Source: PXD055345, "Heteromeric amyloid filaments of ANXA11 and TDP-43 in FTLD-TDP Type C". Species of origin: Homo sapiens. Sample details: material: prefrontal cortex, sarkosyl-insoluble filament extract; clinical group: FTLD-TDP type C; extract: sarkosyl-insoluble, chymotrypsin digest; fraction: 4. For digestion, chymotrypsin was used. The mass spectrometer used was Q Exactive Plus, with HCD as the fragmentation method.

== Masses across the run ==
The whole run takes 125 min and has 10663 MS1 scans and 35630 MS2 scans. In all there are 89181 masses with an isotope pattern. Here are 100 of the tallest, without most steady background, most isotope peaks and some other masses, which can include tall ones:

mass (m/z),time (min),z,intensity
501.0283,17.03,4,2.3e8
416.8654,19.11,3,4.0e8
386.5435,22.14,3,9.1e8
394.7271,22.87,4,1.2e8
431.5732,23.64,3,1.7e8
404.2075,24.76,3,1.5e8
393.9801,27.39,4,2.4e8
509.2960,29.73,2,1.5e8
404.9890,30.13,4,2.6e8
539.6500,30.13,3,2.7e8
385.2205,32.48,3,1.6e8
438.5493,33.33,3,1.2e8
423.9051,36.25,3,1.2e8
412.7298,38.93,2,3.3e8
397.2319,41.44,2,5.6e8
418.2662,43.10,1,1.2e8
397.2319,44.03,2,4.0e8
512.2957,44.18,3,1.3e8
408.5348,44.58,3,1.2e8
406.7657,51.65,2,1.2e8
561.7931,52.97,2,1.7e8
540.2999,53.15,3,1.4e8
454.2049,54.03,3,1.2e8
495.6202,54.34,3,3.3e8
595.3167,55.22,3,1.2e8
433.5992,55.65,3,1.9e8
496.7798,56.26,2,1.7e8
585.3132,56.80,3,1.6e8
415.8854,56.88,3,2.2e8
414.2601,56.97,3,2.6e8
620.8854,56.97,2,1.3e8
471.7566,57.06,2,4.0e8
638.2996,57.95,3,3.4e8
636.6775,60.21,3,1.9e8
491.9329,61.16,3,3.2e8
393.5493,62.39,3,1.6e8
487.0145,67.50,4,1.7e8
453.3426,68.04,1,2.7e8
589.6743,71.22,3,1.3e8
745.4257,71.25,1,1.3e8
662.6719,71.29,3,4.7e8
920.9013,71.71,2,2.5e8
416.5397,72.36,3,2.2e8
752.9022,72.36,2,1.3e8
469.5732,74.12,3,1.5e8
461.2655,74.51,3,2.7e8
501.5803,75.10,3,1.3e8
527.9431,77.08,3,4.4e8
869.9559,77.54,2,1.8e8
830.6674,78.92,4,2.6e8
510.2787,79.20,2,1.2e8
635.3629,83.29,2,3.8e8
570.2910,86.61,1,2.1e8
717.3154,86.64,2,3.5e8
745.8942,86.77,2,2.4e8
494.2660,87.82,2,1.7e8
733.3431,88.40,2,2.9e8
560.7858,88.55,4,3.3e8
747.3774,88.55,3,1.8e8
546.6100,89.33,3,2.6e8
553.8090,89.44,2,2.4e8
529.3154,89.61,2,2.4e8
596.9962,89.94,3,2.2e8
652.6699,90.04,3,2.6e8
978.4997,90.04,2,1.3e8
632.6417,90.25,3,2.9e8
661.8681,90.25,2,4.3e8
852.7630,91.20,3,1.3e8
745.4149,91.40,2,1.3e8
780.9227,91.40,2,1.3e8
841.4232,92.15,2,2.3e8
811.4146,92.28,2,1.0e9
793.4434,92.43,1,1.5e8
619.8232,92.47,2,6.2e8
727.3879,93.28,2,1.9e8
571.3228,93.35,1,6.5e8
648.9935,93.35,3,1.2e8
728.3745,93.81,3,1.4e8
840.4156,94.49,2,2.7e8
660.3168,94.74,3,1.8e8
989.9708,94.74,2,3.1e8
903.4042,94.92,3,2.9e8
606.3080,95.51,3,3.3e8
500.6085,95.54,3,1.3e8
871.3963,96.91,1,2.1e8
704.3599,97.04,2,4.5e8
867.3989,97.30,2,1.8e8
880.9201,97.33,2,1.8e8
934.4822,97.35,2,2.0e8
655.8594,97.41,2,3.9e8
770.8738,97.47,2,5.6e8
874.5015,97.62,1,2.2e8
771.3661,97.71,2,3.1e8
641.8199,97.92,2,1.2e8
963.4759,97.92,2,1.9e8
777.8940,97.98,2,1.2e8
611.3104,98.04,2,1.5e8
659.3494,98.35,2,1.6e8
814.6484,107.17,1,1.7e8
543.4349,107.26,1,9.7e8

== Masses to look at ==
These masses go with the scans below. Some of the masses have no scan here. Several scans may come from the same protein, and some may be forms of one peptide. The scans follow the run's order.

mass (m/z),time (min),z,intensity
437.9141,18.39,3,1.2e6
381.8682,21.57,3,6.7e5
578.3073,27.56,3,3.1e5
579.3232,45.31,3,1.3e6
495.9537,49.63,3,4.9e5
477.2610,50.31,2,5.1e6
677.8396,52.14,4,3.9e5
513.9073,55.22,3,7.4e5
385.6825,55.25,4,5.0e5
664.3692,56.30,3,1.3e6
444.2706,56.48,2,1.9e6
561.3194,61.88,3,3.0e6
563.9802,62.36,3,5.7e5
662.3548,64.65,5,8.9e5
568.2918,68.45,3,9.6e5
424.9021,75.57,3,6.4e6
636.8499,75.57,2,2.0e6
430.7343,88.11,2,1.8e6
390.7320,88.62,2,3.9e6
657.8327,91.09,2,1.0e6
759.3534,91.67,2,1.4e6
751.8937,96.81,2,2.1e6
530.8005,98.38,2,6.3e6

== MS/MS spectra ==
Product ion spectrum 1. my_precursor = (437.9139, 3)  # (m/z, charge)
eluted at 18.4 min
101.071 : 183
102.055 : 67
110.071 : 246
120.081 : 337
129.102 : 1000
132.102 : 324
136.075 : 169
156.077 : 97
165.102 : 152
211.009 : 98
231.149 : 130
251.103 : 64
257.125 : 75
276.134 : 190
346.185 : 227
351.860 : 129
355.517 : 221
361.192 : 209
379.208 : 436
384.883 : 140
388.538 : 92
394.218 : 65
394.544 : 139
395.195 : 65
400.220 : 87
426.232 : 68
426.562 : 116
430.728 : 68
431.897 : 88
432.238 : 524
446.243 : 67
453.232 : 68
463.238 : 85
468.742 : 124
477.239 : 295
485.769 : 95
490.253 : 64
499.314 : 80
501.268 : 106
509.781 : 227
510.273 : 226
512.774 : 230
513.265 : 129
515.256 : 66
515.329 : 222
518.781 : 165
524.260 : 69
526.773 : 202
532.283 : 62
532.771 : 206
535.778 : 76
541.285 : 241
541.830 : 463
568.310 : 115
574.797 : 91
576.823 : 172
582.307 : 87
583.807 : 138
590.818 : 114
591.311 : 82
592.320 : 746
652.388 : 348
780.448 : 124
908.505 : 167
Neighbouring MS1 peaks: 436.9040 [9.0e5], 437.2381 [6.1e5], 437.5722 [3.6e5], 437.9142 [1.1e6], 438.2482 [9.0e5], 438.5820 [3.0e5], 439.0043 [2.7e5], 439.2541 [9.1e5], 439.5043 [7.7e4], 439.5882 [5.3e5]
What each peak is: 592.320: y9++ | 432.238: precursor-NH3+++ | 652.388: y5 | 120.081: Imm-F | 132.102: y1 | 110.071: Imm-H | 541.285: b8++ | 510.273: y8-NH3++ | 515.329: y4 | 532.771: b8-NH3++ | 101.071: Imm-Q | 908.505: y7 | 518.781: y8++ | 583.807: y9-NH3++ | 468.742: b7-NH3++ | 780.448: y6 | 590.818: b9++ | 582.307: b9-NH3++ | 446.243: y7-NH3++ | 515.256: b4-NH3 | 532.283: b4
Candidate: KFQQQHRQVL
Match confidence: 99%
From: Protein SCAI (SCAI, Q8N9R8)

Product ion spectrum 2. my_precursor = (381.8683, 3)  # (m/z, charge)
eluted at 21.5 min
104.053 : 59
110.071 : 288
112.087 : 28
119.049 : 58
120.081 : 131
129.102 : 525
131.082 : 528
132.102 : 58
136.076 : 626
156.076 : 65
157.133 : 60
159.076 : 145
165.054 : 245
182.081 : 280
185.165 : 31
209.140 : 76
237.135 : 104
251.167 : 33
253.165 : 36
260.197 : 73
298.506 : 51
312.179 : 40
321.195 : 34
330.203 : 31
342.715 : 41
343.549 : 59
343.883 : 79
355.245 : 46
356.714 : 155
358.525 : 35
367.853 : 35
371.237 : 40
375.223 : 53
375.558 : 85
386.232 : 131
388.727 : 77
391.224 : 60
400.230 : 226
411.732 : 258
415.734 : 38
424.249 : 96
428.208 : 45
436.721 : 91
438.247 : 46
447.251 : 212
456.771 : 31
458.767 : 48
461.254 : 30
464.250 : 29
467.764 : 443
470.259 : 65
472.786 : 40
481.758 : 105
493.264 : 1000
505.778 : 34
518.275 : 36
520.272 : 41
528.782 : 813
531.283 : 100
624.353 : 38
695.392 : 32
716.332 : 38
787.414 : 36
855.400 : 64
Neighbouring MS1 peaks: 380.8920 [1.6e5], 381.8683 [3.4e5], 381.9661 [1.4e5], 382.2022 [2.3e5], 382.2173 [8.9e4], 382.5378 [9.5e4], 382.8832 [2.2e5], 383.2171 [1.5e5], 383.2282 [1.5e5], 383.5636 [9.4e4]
What each peak is: 493.264: y7++ | 528.782: y8++ | 136.076: Imm-Y | 131.082: a2 | 182.081: y1 | 400.230: b7++ | 356.714: b6++ | 159.076: b2 | 481.758: b8++ | 436.721: y6++ | 391.224: b7-H2O++ | 428.208: y6-NH3++ | 520.272: y8-NH3++ | 716.332: y5 | 695.392: b6-NH3 | 112.087: Imm-R-NH3
Candidate: SAIRQRSYY
Match confidence: 99%
From: Protein SCAI (SCAI, Q8N9R8)

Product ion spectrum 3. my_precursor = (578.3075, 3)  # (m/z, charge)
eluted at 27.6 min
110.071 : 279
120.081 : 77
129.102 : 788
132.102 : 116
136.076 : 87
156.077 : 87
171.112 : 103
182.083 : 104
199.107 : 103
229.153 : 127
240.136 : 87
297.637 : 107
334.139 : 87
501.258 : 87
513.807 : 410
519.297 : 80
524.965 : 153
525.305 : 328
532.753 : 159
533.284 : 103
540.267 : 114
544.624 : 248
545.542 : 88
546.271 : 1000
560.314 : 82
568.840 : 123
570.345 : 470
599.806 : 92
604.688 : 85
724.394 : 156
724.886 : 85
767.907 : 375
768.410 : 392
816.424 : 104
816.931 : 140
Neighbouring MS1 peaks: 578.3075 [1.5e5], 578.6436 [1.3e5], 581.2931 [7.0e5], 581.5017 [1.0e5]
What each peak is: -
Candidate: unassigned

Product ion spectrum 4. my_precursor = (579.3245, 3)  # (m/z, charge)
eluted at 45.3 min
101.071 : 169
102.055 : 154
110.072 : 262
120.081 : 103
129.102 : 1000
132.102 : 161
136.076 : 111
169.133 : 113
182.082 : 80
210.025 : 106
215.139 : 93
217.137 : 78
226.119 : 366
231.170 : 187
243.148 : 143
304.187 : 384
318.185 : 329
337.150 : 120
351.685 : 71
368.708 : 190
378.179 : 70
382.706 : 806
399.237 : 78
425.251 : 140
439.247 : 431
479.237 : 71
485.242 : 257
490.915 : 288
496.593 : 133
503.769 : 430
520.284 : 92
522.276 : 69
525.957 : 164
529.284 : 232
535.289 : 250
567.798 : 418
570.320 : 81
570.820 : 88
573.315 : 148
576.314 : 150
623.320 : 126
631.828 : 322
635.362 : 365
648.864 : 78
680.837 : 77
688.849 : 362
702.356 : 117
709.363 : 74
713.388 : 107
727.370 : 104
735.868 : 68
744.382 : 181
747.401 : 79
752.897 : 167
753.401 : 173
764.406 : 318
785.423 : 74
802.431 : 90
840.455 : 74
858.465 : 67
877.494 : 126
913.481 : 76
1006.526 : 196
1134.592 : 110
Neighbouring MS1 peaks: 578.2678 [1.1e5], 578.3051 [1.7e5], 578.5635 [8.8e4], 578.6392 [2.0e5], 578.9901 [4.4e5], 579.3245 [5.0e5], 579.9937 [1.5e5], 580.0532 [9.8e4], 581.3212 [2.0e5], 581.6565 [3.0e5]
What each peak is: -
Candidate: not identified

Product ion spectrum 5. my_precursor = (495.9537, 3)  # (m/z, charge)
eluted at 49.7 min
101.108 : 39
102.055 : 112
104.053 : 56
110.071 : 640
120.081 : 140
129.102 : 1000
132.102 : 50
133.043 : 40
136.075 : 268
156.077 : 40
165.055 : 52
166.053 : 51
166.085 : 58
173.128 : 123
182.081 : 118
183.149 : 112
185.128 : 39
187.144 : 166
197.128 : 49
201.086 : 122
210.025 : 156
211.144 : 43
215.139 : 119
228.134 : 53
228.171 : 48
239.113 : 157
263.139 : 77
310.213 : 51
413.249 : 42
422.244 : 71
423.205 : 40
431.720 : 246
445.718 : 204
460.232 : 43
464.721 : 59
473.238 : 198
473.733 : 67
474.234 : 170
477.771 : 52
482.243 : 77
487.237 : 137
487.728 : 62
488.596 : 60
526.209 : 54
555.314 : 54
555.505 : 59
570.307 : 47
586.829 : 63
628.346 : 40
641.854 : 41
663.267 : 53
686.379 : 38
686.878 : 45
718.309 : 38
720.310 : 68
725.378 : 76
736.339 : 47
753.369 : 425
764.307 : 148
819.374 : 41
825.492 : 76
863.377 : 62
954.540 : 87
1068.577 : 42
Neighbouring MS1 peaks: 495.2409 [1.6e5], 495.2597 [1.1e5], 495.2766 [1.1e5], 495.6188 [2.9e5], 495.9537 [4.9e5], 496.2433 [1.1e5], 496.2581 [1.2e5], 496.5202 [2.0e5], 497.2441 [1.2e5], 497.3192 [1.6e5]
What each peak is: -
Candidate: unassigned

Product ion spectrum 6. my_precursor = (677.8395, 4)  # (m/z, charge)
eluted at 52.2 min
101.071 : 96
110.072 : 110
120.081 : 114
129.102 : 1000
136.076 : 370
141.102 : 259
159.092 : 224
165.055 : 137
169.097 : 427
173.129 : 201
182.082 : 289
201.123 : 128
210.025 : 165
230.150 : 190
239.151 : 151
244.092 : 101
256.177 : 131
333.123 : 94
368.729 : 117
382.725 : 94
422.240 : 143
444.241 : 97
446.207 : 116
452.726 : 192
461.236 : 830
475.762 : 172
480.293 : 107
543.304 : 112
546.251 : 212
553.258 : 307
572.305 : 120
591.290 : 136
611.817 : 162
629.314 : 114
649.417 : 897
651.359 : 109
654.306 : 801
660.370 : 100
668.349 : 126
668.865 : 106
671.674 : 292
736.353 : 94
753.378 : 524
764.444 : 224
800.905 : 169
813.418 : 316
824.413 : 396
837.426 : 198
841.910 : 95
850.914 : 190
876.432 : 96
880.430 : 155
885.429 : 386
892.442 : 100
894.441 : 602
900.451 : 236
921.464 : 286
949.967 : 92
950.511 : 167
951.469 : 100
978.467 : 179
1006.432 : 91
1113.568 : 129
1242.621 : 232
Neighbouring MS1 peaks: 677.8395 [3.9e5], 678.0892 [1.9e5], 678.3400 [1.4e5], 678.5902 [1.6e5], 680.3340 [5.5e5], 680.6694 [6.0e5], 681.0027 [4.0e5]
What each peak is: 461.236: y8++ | 654.306: y5 | 894.441: b16++ | 753.378: y6 | 169.097: int PA | 824.413: y7 | 885.429: b16-H2O++ | 136.076: Imm-Y | 553.258: y4 | 182.082: y1 | 921.464: y8 | 141.102: int PA-CO | 1242.621: b10 | 159.092: Imm-W | 764.444: b7 | 173.129: int VT-CO | 452.726: y8-NH3++ | 850.914: b15++ | 230.150: b2 | 978.467: b18++ | 475.762: b8++ | 950.511: b8 | 1113.568: b9 | 201.123: int VT | 110.072: Imm-H | 651.359: b6 | 480.293: b4 | 244.092: int DQ | 444.241: int VTKD | 101.071: Imm-Q | 841.910: b15-H2O++ | 382.725: b7++ | 736.353: y6-NH3
Candidate: KTLHGNIWYEKDGSASPAVTKDQY
Match confidence: 99%
From: Intermembrane lipid transfer protein VPS13A (VPS13A, Q96RL7)

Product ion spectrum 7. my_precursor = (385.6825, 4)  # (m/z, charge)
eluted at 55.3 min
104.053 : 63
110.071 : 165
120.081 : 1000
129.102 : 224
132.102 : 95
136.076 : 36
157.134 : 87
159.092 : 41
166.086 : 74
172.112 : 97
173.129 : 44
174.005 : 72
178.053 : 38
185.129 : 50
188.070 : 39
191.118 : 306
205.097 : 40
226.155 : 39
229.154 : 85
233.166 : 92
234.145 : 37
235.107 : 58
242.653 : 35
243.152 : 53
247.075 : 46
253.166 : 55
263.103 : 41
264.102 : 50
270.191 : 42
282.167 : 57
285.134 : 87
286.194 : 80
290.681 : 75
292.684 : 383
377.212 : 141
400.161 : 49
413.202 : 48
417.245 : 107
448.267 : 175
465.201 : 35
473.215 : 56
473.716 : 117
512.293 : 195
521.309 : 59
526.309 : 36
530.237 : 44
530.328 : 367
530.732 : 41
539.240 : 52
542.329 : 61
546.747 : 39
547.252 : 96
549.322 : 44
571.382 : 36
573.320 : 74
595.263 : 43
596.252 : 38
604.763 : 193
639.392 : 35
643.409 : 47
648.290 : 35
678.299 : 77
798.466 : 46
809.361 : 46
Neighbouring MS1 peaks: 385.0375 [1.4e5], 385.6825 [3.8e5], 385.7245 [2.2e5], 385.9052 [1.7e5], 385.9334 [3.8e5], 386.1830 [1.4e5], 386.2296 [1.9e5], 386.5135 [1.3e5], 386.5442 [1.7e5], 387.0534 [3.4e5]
What each peak is: 120.081: Imm-F | 604.763: y9++ | 110.071: Imm-H | 473.716: y7++ | 547.252: y8++ | 157.134: a2 | 678.299: y10++ | 104.053: Imm-M | 264.102: y2 | 185.129: b2 | 400.161: int DFH | 809.361: y6 | 247.075: y2-NH3 | 596.252: y9-NH3++ | 465.201: y7-NH3++
Candidate: IAFDFHKEC(cam)KNM
Match confidence: 99%
From: Phosphatidylinositol-3-phosphatase SAC1 (SACM1L, Q9NTJ5)

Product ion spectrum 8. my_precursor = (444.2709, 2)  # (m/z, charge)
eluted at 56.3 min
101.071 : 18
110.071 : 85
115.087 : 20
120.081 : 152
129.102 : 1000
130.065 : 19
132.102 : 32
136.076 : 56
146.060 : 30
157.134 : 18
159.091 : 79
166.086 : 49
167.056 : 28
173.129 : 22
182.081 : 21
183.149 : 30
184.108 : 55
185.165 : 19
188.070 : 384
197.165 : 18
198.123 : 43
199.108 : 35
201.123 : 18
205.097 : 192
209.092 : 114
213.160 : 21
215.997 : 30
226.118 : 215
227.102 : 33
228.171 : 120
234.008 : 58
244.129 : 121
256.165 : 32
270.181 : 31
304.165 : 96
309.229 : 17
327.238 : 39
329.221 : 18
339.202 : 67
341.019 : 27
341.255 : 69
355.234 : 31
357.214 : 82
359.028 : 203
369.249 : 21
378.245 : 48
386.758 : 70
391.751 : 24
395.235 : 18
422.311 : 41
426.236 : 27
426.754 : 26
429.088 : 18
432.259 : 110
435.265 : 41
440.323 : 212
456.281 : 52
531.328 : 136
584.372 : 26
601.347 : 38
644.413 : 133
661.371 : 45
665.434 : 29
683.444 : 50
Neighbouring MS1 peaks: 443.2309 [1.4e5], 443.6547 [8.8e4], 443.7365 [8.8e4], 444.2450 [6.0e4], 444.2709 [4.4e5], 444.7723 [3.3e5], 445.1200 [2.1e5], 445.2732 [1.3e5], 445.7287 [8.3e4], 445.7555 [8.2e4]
What each peak is: 226.118: b2-H2O | 440.323: int LVKV | 205.097: y1 | 531.328: y4 | 644.413: y5 | 244.129: b2 | 432.259: y3 | 304.165: y2 | 357.214: b3 | 159.091: Imm-W | 386.758: y6++ | 341.255: int KLV | 339.202: b3-H2O | 456.281: b4 | 683.444: b6 | 378.245: y6-NH3++ | 435.265: precursor-H2O++ | 327.238: int VKV | 227.102: b2-NH3 | 665.434: b6-H2O | 584.372: b5 | 329.221: a3
Candidate: DKLVKVW
Match confidence: 99%
From: Small ribosomal subunit protein RACK1 (RACK1, P63244)

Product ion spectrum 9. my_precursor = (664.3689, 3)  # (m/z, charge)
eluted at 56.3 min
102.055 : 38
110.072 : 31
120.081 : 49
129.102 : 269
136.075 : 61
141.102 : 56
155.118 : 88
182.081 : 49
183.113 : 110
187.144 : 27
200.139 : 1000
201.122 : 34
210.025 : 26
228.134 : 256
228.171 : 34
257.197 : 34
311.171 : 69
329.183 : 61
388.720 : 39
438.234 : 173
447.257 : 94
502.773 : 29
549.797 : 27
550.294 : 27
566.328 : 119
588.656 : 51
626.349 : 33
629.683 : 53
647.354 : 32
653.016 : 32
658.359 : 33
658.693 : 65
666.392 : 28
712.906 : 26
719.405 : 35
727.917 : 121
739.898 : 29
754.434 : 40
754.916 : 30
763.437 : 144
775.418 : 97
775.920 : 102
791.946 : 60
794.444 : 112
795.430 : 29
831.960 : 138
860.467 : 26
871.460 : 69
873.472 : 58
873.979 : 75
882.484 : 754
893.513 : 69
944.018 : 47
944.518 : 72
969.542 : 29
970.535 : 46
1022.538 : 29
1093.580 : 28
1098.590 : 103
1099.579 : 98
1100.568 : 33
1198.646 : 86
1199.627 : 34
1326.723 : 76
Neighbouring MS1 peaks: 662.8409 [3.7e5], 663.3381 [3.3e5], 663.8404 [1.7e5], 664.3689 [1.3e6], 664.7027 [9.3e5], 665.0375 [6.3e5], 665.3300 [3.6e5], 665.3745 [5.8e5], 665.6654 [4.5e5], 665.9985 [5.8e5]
What each peak is: 200.139: a2 | 882.484: y16++ | 228.134: b2 | 438.234: y4 | 831.960: y15++ | 566.328: y5 | 794.444: y7 | 1098.590: b10 | 775.920: y14++ 13C | 775.418: y14++ | 447.257: y8++ | 873.979: y16-NH3++ | 893.513: y8 | 311.171: b3-H2O | 658.693: precursor-NH3+++ | 136.075: Imm-Y | 329.183: b3 | 873.472: y16-H2O++ | 588.656: y16+++ | 182.081: y1 | 388.720: y7-H2O++ | 102.055: Imm-E | 228.171: int VK | 257.197: int KK | 658.359: precursor-H2O+++ | 626.349: y17+++ | 502.773: y9-H2O++ | 739.898: y13++ | 969.542: b9 | 1022.538: y9 | 1093.580: y10 | 550.294: b10++ 13C | 549.797: b10++
Candidate: NITIARQTAEVEVKKAGY
Match confidence: 99%
From: Intermembrane lipid transfer protein VPS13A (VPS13A, Q96RL7)

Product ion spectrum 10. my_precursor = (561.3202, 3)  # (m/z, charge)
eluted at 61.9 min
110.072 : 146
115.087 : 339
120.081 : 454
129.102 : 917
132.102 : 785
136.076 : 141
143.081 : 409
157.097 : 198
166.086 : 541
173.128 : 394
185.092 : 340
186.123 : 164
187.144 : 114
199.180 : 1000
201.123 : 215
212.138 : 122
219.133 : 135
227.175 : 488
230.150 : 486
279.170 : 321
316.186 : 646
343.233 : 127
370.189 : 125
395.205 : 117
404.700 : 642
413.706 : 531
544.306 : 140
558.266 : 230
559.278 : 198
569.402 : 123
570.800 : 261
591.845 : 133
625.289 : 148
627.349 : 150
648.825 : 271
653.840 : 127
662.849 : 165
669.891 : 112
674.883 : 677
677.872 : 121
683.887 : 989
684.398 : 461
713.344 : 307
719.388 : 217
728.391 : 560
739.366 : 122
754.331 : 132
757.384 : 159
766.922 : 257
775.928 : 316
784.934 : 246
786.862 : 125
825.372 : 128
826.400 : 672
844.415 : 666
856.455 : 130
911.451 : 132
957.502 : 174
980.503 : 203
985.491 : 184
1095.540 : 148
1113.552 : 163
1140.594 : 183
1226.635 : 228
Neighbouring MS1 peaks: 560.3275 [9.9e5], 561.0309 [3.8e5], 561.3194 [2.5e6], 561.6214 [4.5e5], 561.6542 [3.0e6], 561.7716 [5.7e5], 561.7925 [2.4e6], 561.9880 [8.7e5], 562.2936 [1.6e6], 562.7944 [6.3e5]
What each peak is: 199.180: a2 | 683.887: b12++ | 132.102: y1 | 674.883: b12-H2O++ | 316.186: y3 | 728.391: y13++ | 227.175: b2 | 775.928: b14++ | 766.922: b14-H2O++ | 784.934: y14++ | 1226.635: y11 | 719.388: y13-H2O++ | 201.123: y2-H2O | 985.491: y9 | 1113.552: y10 | 1095.540: y10-H2O | 219.133: y2 | 591.845: b10++ | 856.455: y8 | 343.233: int LTK | 569.402: b5 | 677.872: y12++
Candidate: ILTKLQEAREPSPSL
Match confidence: 99%
From: Intermembrane lipid transfer protein VPS13A (VPS13A, Q96RL7)

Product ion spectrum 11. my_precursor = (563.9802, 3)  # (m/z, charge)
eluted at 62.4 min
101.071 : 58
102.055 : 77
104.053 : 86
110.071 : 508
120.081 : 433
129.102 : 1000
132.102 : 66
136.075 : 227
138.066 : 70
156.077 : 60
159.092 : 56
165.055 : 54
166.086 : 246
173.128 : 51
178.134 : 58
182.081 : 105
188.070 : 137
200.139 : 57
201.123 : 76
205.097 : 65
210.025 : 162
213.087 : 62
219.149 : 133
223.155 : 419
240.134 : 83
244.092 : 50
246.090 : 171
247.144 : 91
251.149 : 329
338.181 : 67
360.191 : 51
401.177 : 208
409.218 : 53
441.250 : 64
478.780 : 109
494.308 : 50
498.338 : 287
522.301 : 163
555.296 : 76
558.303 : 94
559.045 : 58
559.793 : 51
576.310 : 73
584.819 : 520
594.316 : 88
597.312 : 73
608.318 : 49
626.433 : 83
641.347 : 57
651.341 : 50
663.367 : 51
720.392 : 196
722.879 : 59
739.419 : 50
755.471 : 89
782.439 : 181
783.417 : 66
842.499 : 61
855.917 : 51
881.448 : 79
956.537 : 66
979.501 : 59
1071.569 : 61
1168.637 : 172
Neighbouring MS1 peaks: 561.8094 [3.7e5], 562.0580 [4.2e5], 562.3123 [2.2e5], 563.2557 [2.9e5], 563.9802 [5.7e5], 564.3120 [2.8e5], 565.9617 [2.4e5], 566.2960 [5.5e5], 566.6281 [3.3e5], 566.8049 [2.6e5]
What each peak is: 584.819: y10++ | 110.071: Imm-H | 223.155: a2 | 251.149: b2 | 498.338: y4 | 720.392: y13++ | 1168.637: y10 | 522.301: b5 | 478.780: y8++ | 558.303: precursor-NH3+++ | 755.471: y6 | 626.433: y5 | 102.055: Imm-E | 576.310: y10-NH3++ | 132.102: y1 | 956.537: y8 | 842.499: y7 | 1071.569: y9 | 409.218: b4 | 494.308: a5
Candidate: HITGLPDNSEKPRLL
Match confidence: 99%
From: Intermembrane lipid transfer protein VPS13A (VPS13A, Q96RL7)

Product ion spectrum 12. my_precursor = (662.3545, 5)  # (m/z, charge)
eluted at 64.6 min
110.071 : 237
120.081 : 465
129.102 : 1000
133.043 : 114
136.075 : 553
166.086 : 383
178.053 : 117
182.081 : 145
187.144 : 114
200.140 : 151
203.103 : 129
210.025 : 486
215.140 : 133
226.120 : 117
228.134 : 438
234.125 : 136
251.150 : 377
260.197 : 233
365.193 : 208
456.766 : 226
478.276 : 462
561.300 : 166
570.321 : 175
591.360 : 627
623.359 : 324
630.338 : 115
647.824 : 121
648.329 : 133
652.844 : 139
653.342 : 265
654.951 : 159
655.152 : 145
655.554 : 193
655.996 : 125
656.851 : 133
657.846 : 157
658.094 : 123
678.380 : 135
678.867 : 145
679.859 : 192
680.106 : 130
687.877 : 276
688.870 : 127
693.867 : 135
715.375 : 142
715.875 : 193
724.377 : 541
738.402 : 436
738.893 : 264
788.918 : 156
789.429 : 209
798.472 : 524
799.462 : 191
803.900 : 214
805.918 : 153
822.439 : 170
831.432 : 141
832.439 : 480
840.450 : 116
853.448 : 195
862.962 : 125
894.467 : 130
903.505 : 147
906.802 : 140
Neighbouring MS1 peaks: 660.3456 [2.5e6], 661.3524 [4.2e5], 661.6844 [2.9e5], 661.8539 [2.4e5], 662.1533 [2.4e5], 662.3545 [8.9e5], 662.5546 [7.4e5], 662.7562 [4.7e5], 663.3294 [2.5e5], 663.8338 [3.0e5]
What each peak is: 591.360: b5 | 724.377: b13++ | 832.439: y15++ | 478.276: b4 | 228.134: int NI | 738.402: y13++ | 251.150: b2 | 623.359: y11++ | 687.877: y12++ | 110.071: Imm-H | 260.197: y2 | 365.193: b3 | 715.875: b13-H2O++ 13C | 679.859: b12-H2O++ | 822.439: b15++ | 788.918: y14++ | 200.140: int NI-CO | 903.505: b8 | 678.867: y12-H2O++ | 715.375: b13-H2O++ | 203.103: int TT | 226.120: int PQ
Candidate: LHNILPQSEEKSAPVSTTETEDKGDVIKKL at M+1
Match confidence: 90%
From: Intermembrane lipid transfer protein VPS13A (VPS13A, Q96RL7)

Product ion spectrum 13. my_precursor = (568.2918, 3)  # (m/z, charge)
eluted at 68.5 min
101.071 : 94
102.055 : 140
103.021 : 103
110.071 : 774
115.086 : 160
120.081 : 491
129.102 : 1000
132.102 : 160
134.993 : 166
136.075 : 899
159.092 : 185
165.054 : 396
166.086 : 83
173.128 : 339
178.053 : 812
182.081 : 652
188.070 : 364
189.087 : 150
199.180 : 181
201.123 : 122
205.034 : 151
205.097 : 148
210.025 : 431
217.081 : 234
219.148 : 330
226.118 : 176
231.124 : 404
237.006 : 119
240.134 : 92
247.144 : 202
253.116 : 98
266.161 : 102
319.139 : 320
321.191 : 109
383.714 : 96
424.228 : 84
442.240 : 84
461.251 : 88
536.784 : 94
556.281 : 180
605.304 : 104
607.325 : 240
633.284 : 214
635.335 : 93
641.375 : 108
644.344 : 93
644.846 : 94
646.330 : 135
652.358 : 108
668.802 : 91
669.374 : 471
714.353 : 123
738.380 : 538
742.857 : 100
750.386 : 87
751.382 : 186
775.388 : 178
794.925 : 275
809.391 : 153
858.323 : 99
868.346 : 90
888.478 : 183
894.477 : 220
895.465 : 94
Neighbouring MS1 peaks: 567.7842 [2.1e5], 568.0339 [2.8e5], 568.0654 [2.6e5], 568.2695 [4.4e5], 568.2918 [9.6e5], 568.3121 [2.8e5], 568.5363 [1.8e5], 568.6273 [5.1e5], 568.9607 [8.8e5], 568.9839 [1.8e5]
What each peak is: 136.075: Imm-Y | 669.374: b6 | 894.477: b8 | 159.092: Imm-W | 556.281: b5 | 809.391: y6 | 205.097: y1 | 646.330: y5 | 641.375: a6 | 383.714: b7++ | 101.071: Imm-Q | 461.251: y3 | 424.228: b4-NH3
Candidate: NGLRDLPQYGQKQW
Match confidence: 99%
From: Protein SCAI (SCAI, Q8N9R8)

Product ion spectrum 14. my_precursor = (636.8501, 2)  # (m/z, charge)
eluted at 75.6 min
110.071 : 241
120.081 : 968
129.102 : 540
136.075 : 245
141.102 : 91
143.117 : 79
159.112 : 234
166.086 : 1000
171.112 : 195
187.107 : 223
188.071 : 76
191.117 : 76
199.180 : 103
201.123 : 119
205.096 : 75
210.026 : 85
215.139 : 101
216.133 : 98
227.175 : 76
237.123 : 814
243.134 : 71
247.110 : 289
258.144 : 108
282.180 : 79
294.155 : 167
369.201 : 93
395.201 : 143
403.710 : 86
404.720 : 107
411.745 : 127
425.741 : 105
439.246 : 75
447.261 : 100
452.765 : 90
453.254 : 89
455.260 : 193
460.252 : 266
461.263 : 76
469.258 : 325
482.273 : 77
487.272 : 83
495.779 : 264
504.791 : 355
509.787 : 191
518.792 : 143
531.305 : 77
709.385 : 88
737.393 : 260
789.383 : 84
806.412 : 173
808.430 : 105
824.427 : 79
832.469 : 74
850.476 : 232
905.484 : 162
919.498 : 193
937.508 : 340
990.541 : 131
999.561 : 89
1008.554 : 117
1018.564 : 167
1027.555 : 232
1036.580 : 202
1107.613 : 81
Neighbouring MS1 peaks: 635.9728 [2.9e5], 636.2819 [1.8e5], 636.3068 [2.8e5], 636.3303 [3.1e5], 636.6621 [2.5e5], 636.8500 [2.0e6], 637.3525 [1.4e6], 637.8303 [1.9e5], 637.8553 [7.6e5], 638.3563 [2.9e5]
What each peak is: 166.086: y1 | 120.081: Imm-F | 237.123: y2 | 129.102: a2 | 937.508: b9 | 469.258: b9++ | 460.252: b9-H2O++ | 737.393: b7 | 110.071: Imm-H | 159.112: int SV-CO | 850.476: b8 | 187.107: int SV | 1036.580: b10 | 171.112: int VA | 919.498: b9-H2O | 509.787: b10-H2O++ | 1018.564: b10-H2O | 294.155: b3 | 518.792: b10++ | 395.201: b4 | 201.123: int LS | 258.144: int SVA | 425.741: b8++ | 369.201: b7++ | 1107.613: b11 | 143.117: int VA-CO | 832.469: b8-H2O
Candidate: VGHTKDVLSVAF
Match confidence: 99%
From: Small ribosomal subunit protein RACK1 (RACK1, P63244)

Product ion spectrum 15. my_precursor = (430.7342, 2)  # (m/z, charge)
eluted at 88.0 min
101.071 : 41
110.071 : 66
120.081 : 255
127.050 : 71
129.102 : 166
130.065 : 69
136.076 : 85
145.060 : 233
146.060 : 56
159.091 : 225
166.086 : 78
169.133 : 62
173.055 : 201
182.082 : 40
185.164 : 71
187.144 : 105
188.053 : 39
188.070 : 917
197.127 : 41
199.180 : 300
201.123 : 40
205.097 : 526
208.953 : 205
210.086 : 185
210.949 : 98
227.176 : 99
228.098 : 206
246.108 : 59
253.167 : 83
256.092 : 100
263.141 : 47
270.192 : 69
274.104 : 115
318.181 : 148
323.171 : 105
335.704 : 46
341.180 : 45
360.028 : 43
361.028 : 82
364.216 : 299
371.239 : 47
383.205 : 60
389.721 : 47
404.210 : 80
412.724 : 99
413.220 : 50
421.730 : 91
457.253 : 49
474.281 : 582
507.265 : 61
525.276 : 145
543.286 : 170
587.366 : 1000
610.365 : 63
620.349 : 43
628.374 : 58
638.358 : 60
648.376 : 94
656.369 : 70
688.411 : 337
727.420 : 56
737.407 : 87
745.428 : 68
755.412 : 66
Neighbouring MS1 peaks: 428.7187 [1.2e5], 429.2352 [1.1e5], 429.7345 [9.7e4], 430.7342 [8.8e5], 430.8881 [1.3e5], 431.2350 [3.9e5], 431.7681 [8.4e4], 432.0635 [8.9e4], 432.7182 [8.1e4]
What each peak is: 587.366: y4 | 474.281: y3 | 205.097: y1 | 688.411: y5 | 364.216: y6-H2O++ | 145.060: a2 | 159.091: Imm-W | 173.055: b2 | 543.286: b5 | 318.181: y2 | 525.276: b5-H2O | 274.104: b3 | 256.092: b3-H2O | 421.730: precursor-H2O++ | 656.369: b6 | 270.192: int LR | 745.428: y6 | 638.358: b6-H2O | 246.108: a3 | 628.374: a6 | 727.420: y6-H2O | 457.253: y3-NH3 | 371.239: int TLR | 263.141: b5-H2O++ | 335.704: y5-H2O++
Candidate: DGTLRLW
Match confidence: 85%
Alternatives: DGTIRLW, 10%
I/L variants: identical fragment masses.
From: Small ribosomal subunit protein RACK1 (RACK1, P63244) (or a close relative)

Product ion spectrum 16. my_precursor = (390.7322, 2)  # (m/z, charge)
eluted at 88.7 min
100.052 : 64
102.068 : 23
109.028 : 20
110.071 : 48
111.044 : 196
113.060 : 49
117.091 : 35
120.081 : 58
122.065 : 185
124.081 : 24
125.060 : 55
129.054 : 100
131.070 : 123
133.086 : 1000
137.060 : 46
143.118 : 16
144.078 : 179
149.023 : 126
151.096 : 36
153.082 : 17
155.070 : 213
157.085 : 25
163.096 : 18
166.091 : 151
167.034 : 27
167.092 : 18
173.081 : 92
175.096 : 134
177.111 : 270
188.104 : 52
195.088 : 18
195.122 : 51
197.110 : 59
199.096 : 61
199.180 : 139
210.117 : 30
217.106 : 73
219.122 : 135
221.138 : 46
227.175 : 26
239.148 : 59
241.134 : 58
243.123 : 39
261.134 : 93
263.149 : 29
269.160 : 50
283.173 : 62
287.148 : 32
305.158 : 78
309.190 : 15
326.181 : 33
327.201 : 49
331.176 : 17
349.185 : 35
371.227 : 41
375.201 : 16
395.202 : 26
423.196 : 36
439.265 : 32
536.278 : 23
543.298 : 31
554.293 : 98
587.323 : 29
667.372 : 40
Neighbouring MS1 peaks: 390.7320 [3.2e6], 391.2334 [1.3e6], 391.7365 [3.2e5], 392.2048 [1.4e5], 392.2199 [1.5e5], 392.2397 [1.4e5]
What each peak is: 199.180: a2 | 554.293: y5 | 269.160: y2 | 110.071: Imm-H | 667.372: y6 | 326.181: y3 | 439.265: y4 | 227.175: b2 | 536.278: y5-H2O
Candidate: LLDLGHL
Match confidence: 90%
From: Intermembrane lipid transfer protein VPS13A (VPS13A, Q96RL7)

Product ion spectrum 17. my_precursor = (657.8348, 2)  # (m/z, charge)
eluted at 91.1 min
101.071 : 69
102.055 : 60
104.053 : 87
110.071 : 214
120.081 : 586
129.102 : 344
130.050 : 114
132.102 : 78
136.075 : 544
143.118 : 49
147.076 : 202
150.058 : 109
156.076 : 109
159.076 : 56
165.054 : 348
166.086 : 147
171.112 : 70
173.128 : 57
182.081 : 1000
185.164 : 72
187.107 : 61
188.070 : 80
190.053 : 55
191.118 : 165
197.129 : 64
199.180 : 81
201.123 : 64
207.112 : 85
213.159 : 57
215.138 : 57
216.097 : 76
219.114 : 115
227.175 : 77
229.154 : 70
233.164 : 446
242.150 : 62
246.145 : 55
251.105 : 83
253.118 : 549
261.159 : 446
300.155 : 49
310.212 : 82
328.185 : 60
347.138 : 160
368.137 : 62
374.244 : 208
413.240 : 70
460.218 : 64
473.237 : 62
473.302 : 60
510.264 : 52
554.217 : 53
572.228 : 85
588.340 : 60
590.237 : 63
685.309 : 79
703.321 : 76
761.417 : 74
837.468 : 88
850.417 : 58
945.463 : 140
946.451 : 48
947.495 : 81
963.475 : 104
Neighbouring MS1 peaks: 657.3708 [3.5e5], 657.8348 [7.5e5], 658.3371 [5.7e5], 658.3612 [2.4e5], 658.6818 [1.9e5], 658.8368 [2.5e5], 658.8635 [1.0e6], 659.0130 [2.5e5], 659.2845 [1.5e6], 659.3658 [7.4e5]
What each peak is: 182.081: y1 | 120.081: Imm-F | 253.118: y2 | 136.075: Imm-Y | 261.159: b2 | 233.164: a2 | 374.244: b3 | 945.463: b9-H2O | 963.475: b9 | 199.180: int II-CO | 227.175: int II | 185.164: int IV-CO | 171.112: int VA | 187.107: int SV | 588.340: b5 | 328.185: int IVD | 213.159: int IV | 143.118: int VA-CO | 946.451: b9-NH3
Candidate: FIIVDSSNSVAY
Match confidence: 95%
From: Protein SCAI (SCAI, Q8N9R8)

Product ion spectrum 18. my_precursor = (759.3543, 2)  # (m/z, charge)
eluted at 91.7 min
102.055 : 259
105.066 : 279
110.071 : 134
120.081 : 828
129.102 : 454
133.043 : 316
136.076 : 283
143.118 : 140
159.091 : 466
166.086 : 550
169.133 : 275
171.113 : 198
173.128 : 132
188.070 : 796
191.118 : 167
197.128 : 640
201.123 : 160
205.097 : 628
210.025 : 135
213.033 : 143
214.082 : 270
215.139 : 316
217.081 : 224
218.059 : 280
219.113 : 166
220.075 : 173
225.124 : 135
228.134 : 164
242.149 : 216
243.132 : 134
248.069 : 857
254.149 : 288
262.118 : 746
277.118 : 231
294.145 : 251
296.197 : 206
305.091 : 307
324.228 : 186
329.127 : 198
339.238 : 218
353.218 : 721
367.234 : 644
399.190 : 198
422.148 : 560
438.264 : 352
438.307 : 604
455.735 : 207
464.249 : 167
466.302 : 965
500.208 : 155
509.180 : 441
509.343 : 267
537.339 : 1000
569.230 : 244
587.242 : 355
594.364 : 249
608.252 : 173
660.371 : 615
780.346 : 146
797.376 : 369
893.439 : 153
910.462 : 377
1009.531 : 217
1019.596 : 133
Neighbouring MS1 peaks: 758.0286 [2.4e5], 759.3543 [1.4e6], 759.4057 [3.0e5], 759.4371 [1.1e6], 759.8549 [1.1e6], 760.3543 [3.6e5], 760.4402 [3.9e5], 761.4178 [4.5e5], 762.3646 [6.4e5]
What each peak is: 262.118: y2 | 205.097: y1 | 422.148: y3 | 159.091: Imm-W | 509.180: y4 | 910.462: b9 | 797.376: b8 | 587.242: b6 | 133.043: Imm-C(cam) | 305.091: int SC(cam)G | 569.230: b6-H2O | 1009.531: b10 | 324.228: int PII | 608.252: y5 | 500.208: int PNSSN | 893.439: b9-NH3 | 780.346: b8-NH3
Candidate: SPNSSNPIIVSC(cam)GW
Match confidence: 99%
From: Small ribosomal subunit protein RACK1 (RACK1, P63244)

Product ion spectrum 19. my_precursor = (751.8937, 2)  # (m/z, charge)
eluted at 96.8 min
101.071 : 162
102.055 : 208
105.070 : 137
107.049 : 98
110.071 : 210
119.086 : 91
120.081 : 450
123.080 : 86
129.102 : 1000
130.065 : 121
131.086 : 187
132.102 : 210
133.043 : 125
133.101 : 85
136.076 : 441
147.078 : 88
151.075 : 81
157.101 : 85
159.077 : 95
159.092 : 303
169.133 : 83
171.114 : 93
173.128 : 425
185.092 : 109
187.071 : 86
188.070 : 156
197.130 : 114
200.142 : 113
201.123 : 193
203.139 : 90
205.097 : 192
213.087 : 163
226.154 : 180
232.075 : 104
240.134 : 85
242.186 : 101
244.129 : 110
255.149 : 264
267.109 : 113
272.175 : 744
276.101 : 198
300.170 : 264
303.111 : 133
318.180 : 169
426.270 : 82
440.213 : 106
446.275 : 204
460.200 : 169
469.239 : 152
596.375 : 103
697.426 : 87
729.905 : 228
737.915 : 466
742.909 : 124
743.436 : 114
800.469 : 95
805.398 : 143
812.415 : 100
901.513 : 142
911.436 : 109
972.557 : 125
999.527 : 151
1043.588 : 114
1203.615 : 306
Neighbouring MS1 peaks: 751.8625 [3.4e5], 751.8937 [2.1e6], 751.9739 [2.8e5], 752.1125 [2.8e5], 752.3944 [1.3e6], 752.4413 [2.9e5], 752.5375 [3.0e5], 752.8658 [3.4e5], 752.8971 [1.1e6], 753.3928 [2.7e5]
What each peak is: 272.175: a2 | 1203.615: y11 | 159.092: Imm-W | 300.170: b2 | 446.275: y3 | 205.097: y1 | 460.200: b3 | 318.180: y2 | 901.513: y8 | 303.111: int C(cam)AA | 972.557: y9 | 133.043: Imm-C(cam) | 1043.588: y10 | 743.436: y6 | 244.129: int AAT | 800.469: y7 | 426.270: int PSIK
Candidate: WLC(cam)AATGPSIKIW
Match confidence: 99%
From: Small ribosomal subunit protein RACK1 (RACK1, P63244)

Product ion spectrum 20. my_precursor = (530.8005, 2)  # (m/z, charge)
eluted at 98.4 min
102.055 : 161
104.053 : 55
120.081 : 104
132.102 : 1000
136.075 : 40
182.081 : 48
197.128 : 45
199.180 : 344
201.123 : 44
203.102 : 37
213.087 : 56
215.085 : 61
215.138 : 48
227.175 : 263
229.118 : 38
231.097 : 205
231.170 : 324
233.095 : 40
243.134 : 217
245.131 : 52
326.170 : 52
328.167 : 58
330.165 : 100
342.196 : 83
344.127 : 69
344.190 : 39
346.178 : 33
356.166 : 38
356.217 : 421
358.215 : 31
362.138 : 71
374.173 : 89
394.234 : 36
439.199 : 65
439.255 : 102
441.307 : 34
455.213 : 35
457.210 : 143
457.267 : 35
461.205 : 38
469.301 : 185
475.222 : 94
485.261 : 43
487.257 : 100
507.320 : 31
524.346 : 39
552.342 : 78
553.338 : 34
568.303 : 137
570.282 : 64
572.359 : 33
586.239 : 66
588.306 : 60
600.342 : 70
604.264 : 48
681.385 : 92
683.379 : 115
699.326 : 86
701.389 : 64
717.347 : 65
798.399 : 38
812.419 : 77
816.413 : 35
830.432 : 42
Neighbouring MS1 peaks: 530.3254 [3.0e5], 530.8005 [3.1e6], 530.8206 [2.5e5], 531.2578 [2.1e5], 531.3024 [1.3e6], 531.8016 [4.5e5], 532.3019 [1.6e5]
What each peak is: 132.102: y1 | 102.055: Imm-E | 457.210: b4-H2O | 475.222: b4 | 374.173: int LME | 328.167: b3-H2O | 104.053: Imm-M | 604.264: b5 | 215.138: b2 | 197.128: b2-H2O | 798.399: b7-H2O | 356.166: int LME-H2O | 816.413: b7 | 346.178: b3
Candidate: TLMEEVLLL
Match confidence: 95%
From: Golgi phosphoprotein 3-like (GOLPH3L, Q9H4A5) (or a close relative)
Another precursor seems to contribute: LLELMTEVL [z=2] - 227.175: b2 | 231.170: y2 | 356.217: b3 | 469.301: b4 | 600.342: b5 | 701.389: b6 | 830.432: b7

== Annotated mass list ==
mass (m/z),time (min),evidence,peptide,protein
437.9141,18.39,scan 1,KFQQQHRQVL,SCAI
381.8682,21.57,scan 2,SAIRQRSYY,SCAI
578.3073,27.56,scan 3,unlabelled,-
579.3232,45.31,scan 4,unlabelled,-
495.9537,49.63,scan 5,unlabelled,-
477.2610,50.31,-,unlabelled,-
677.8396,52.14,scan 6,KTLHGNIWYEKDGSASPAVTKDQY,VPS13A
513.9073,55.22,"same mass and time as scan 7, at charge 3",IAFDFHKEC(cam)KNM,SACM1L
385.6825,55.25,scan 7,IAFDFHKEC(cam)KNM,SACM1L
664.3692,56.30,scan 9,NITIARQTAEVEVKKAGY,VPS13A
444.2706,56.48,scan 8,DKLVKVW,RACK1
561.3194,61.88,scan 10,ILTKLQEAREPSPSL,VPS13A
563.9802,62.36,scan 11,HITGLPDNSEKPRLL,VPS13A
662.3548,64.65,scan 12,LHNILPQSEEKSAPVSTTETEDKGDVIKKL at M+1,VPS13A
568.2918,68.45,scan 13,NGLRDLPQYGQKQW,SCAI
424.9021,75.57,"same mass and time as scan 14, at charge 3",VGHTKDVLSVAF,RACK1
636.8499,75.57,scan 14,VGHTKDVLSVAF,RACK1
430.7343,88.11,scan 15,DGTLRLW,RACK1 (or a close relative)
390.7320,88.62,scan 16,LLDLGHL,VPS13A
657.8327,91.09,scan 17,FIIVDSSNSVAY,SCAI
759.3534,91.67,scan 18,SPNSSNPIIVSC(cam)GW,RACK1
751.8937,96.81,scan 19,WLC(cam)AATGPSIKIW,RACK1
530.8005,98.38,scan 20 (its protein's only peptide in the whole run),TLMEEVLLL,GOLPH3L (or a close relative) (rests on one peptide)

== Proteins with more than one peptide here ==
- Scans 1, 2, 13 and 17: 4 peptides of Protein SCAI (SCAI, Q8N9R8). These scans cover residues 74-87, 103-112, 155-163 and 430-441 of its 606 residues.
- Scans 6, 9, 10, 11, 12 and 16: 6 peptides of Intermembrane lipid transfer protein VPS13A (VPS13A, Q96RL7). These scans cover residues 397-414, 541-555, 672-678, 1010-1039, 1333-1356 and 3160-3174 of its 3174 residues.
- Scans 8, 14, 15, 18 and 19: 5 peptides of Small ribosomal subunit protein RACK1 (RACK1, P63244). These scans cover residues 84-90, 102-113, 157-177 and 247-259 of its 317 residues. 1 of the peptides could also come from a close relative.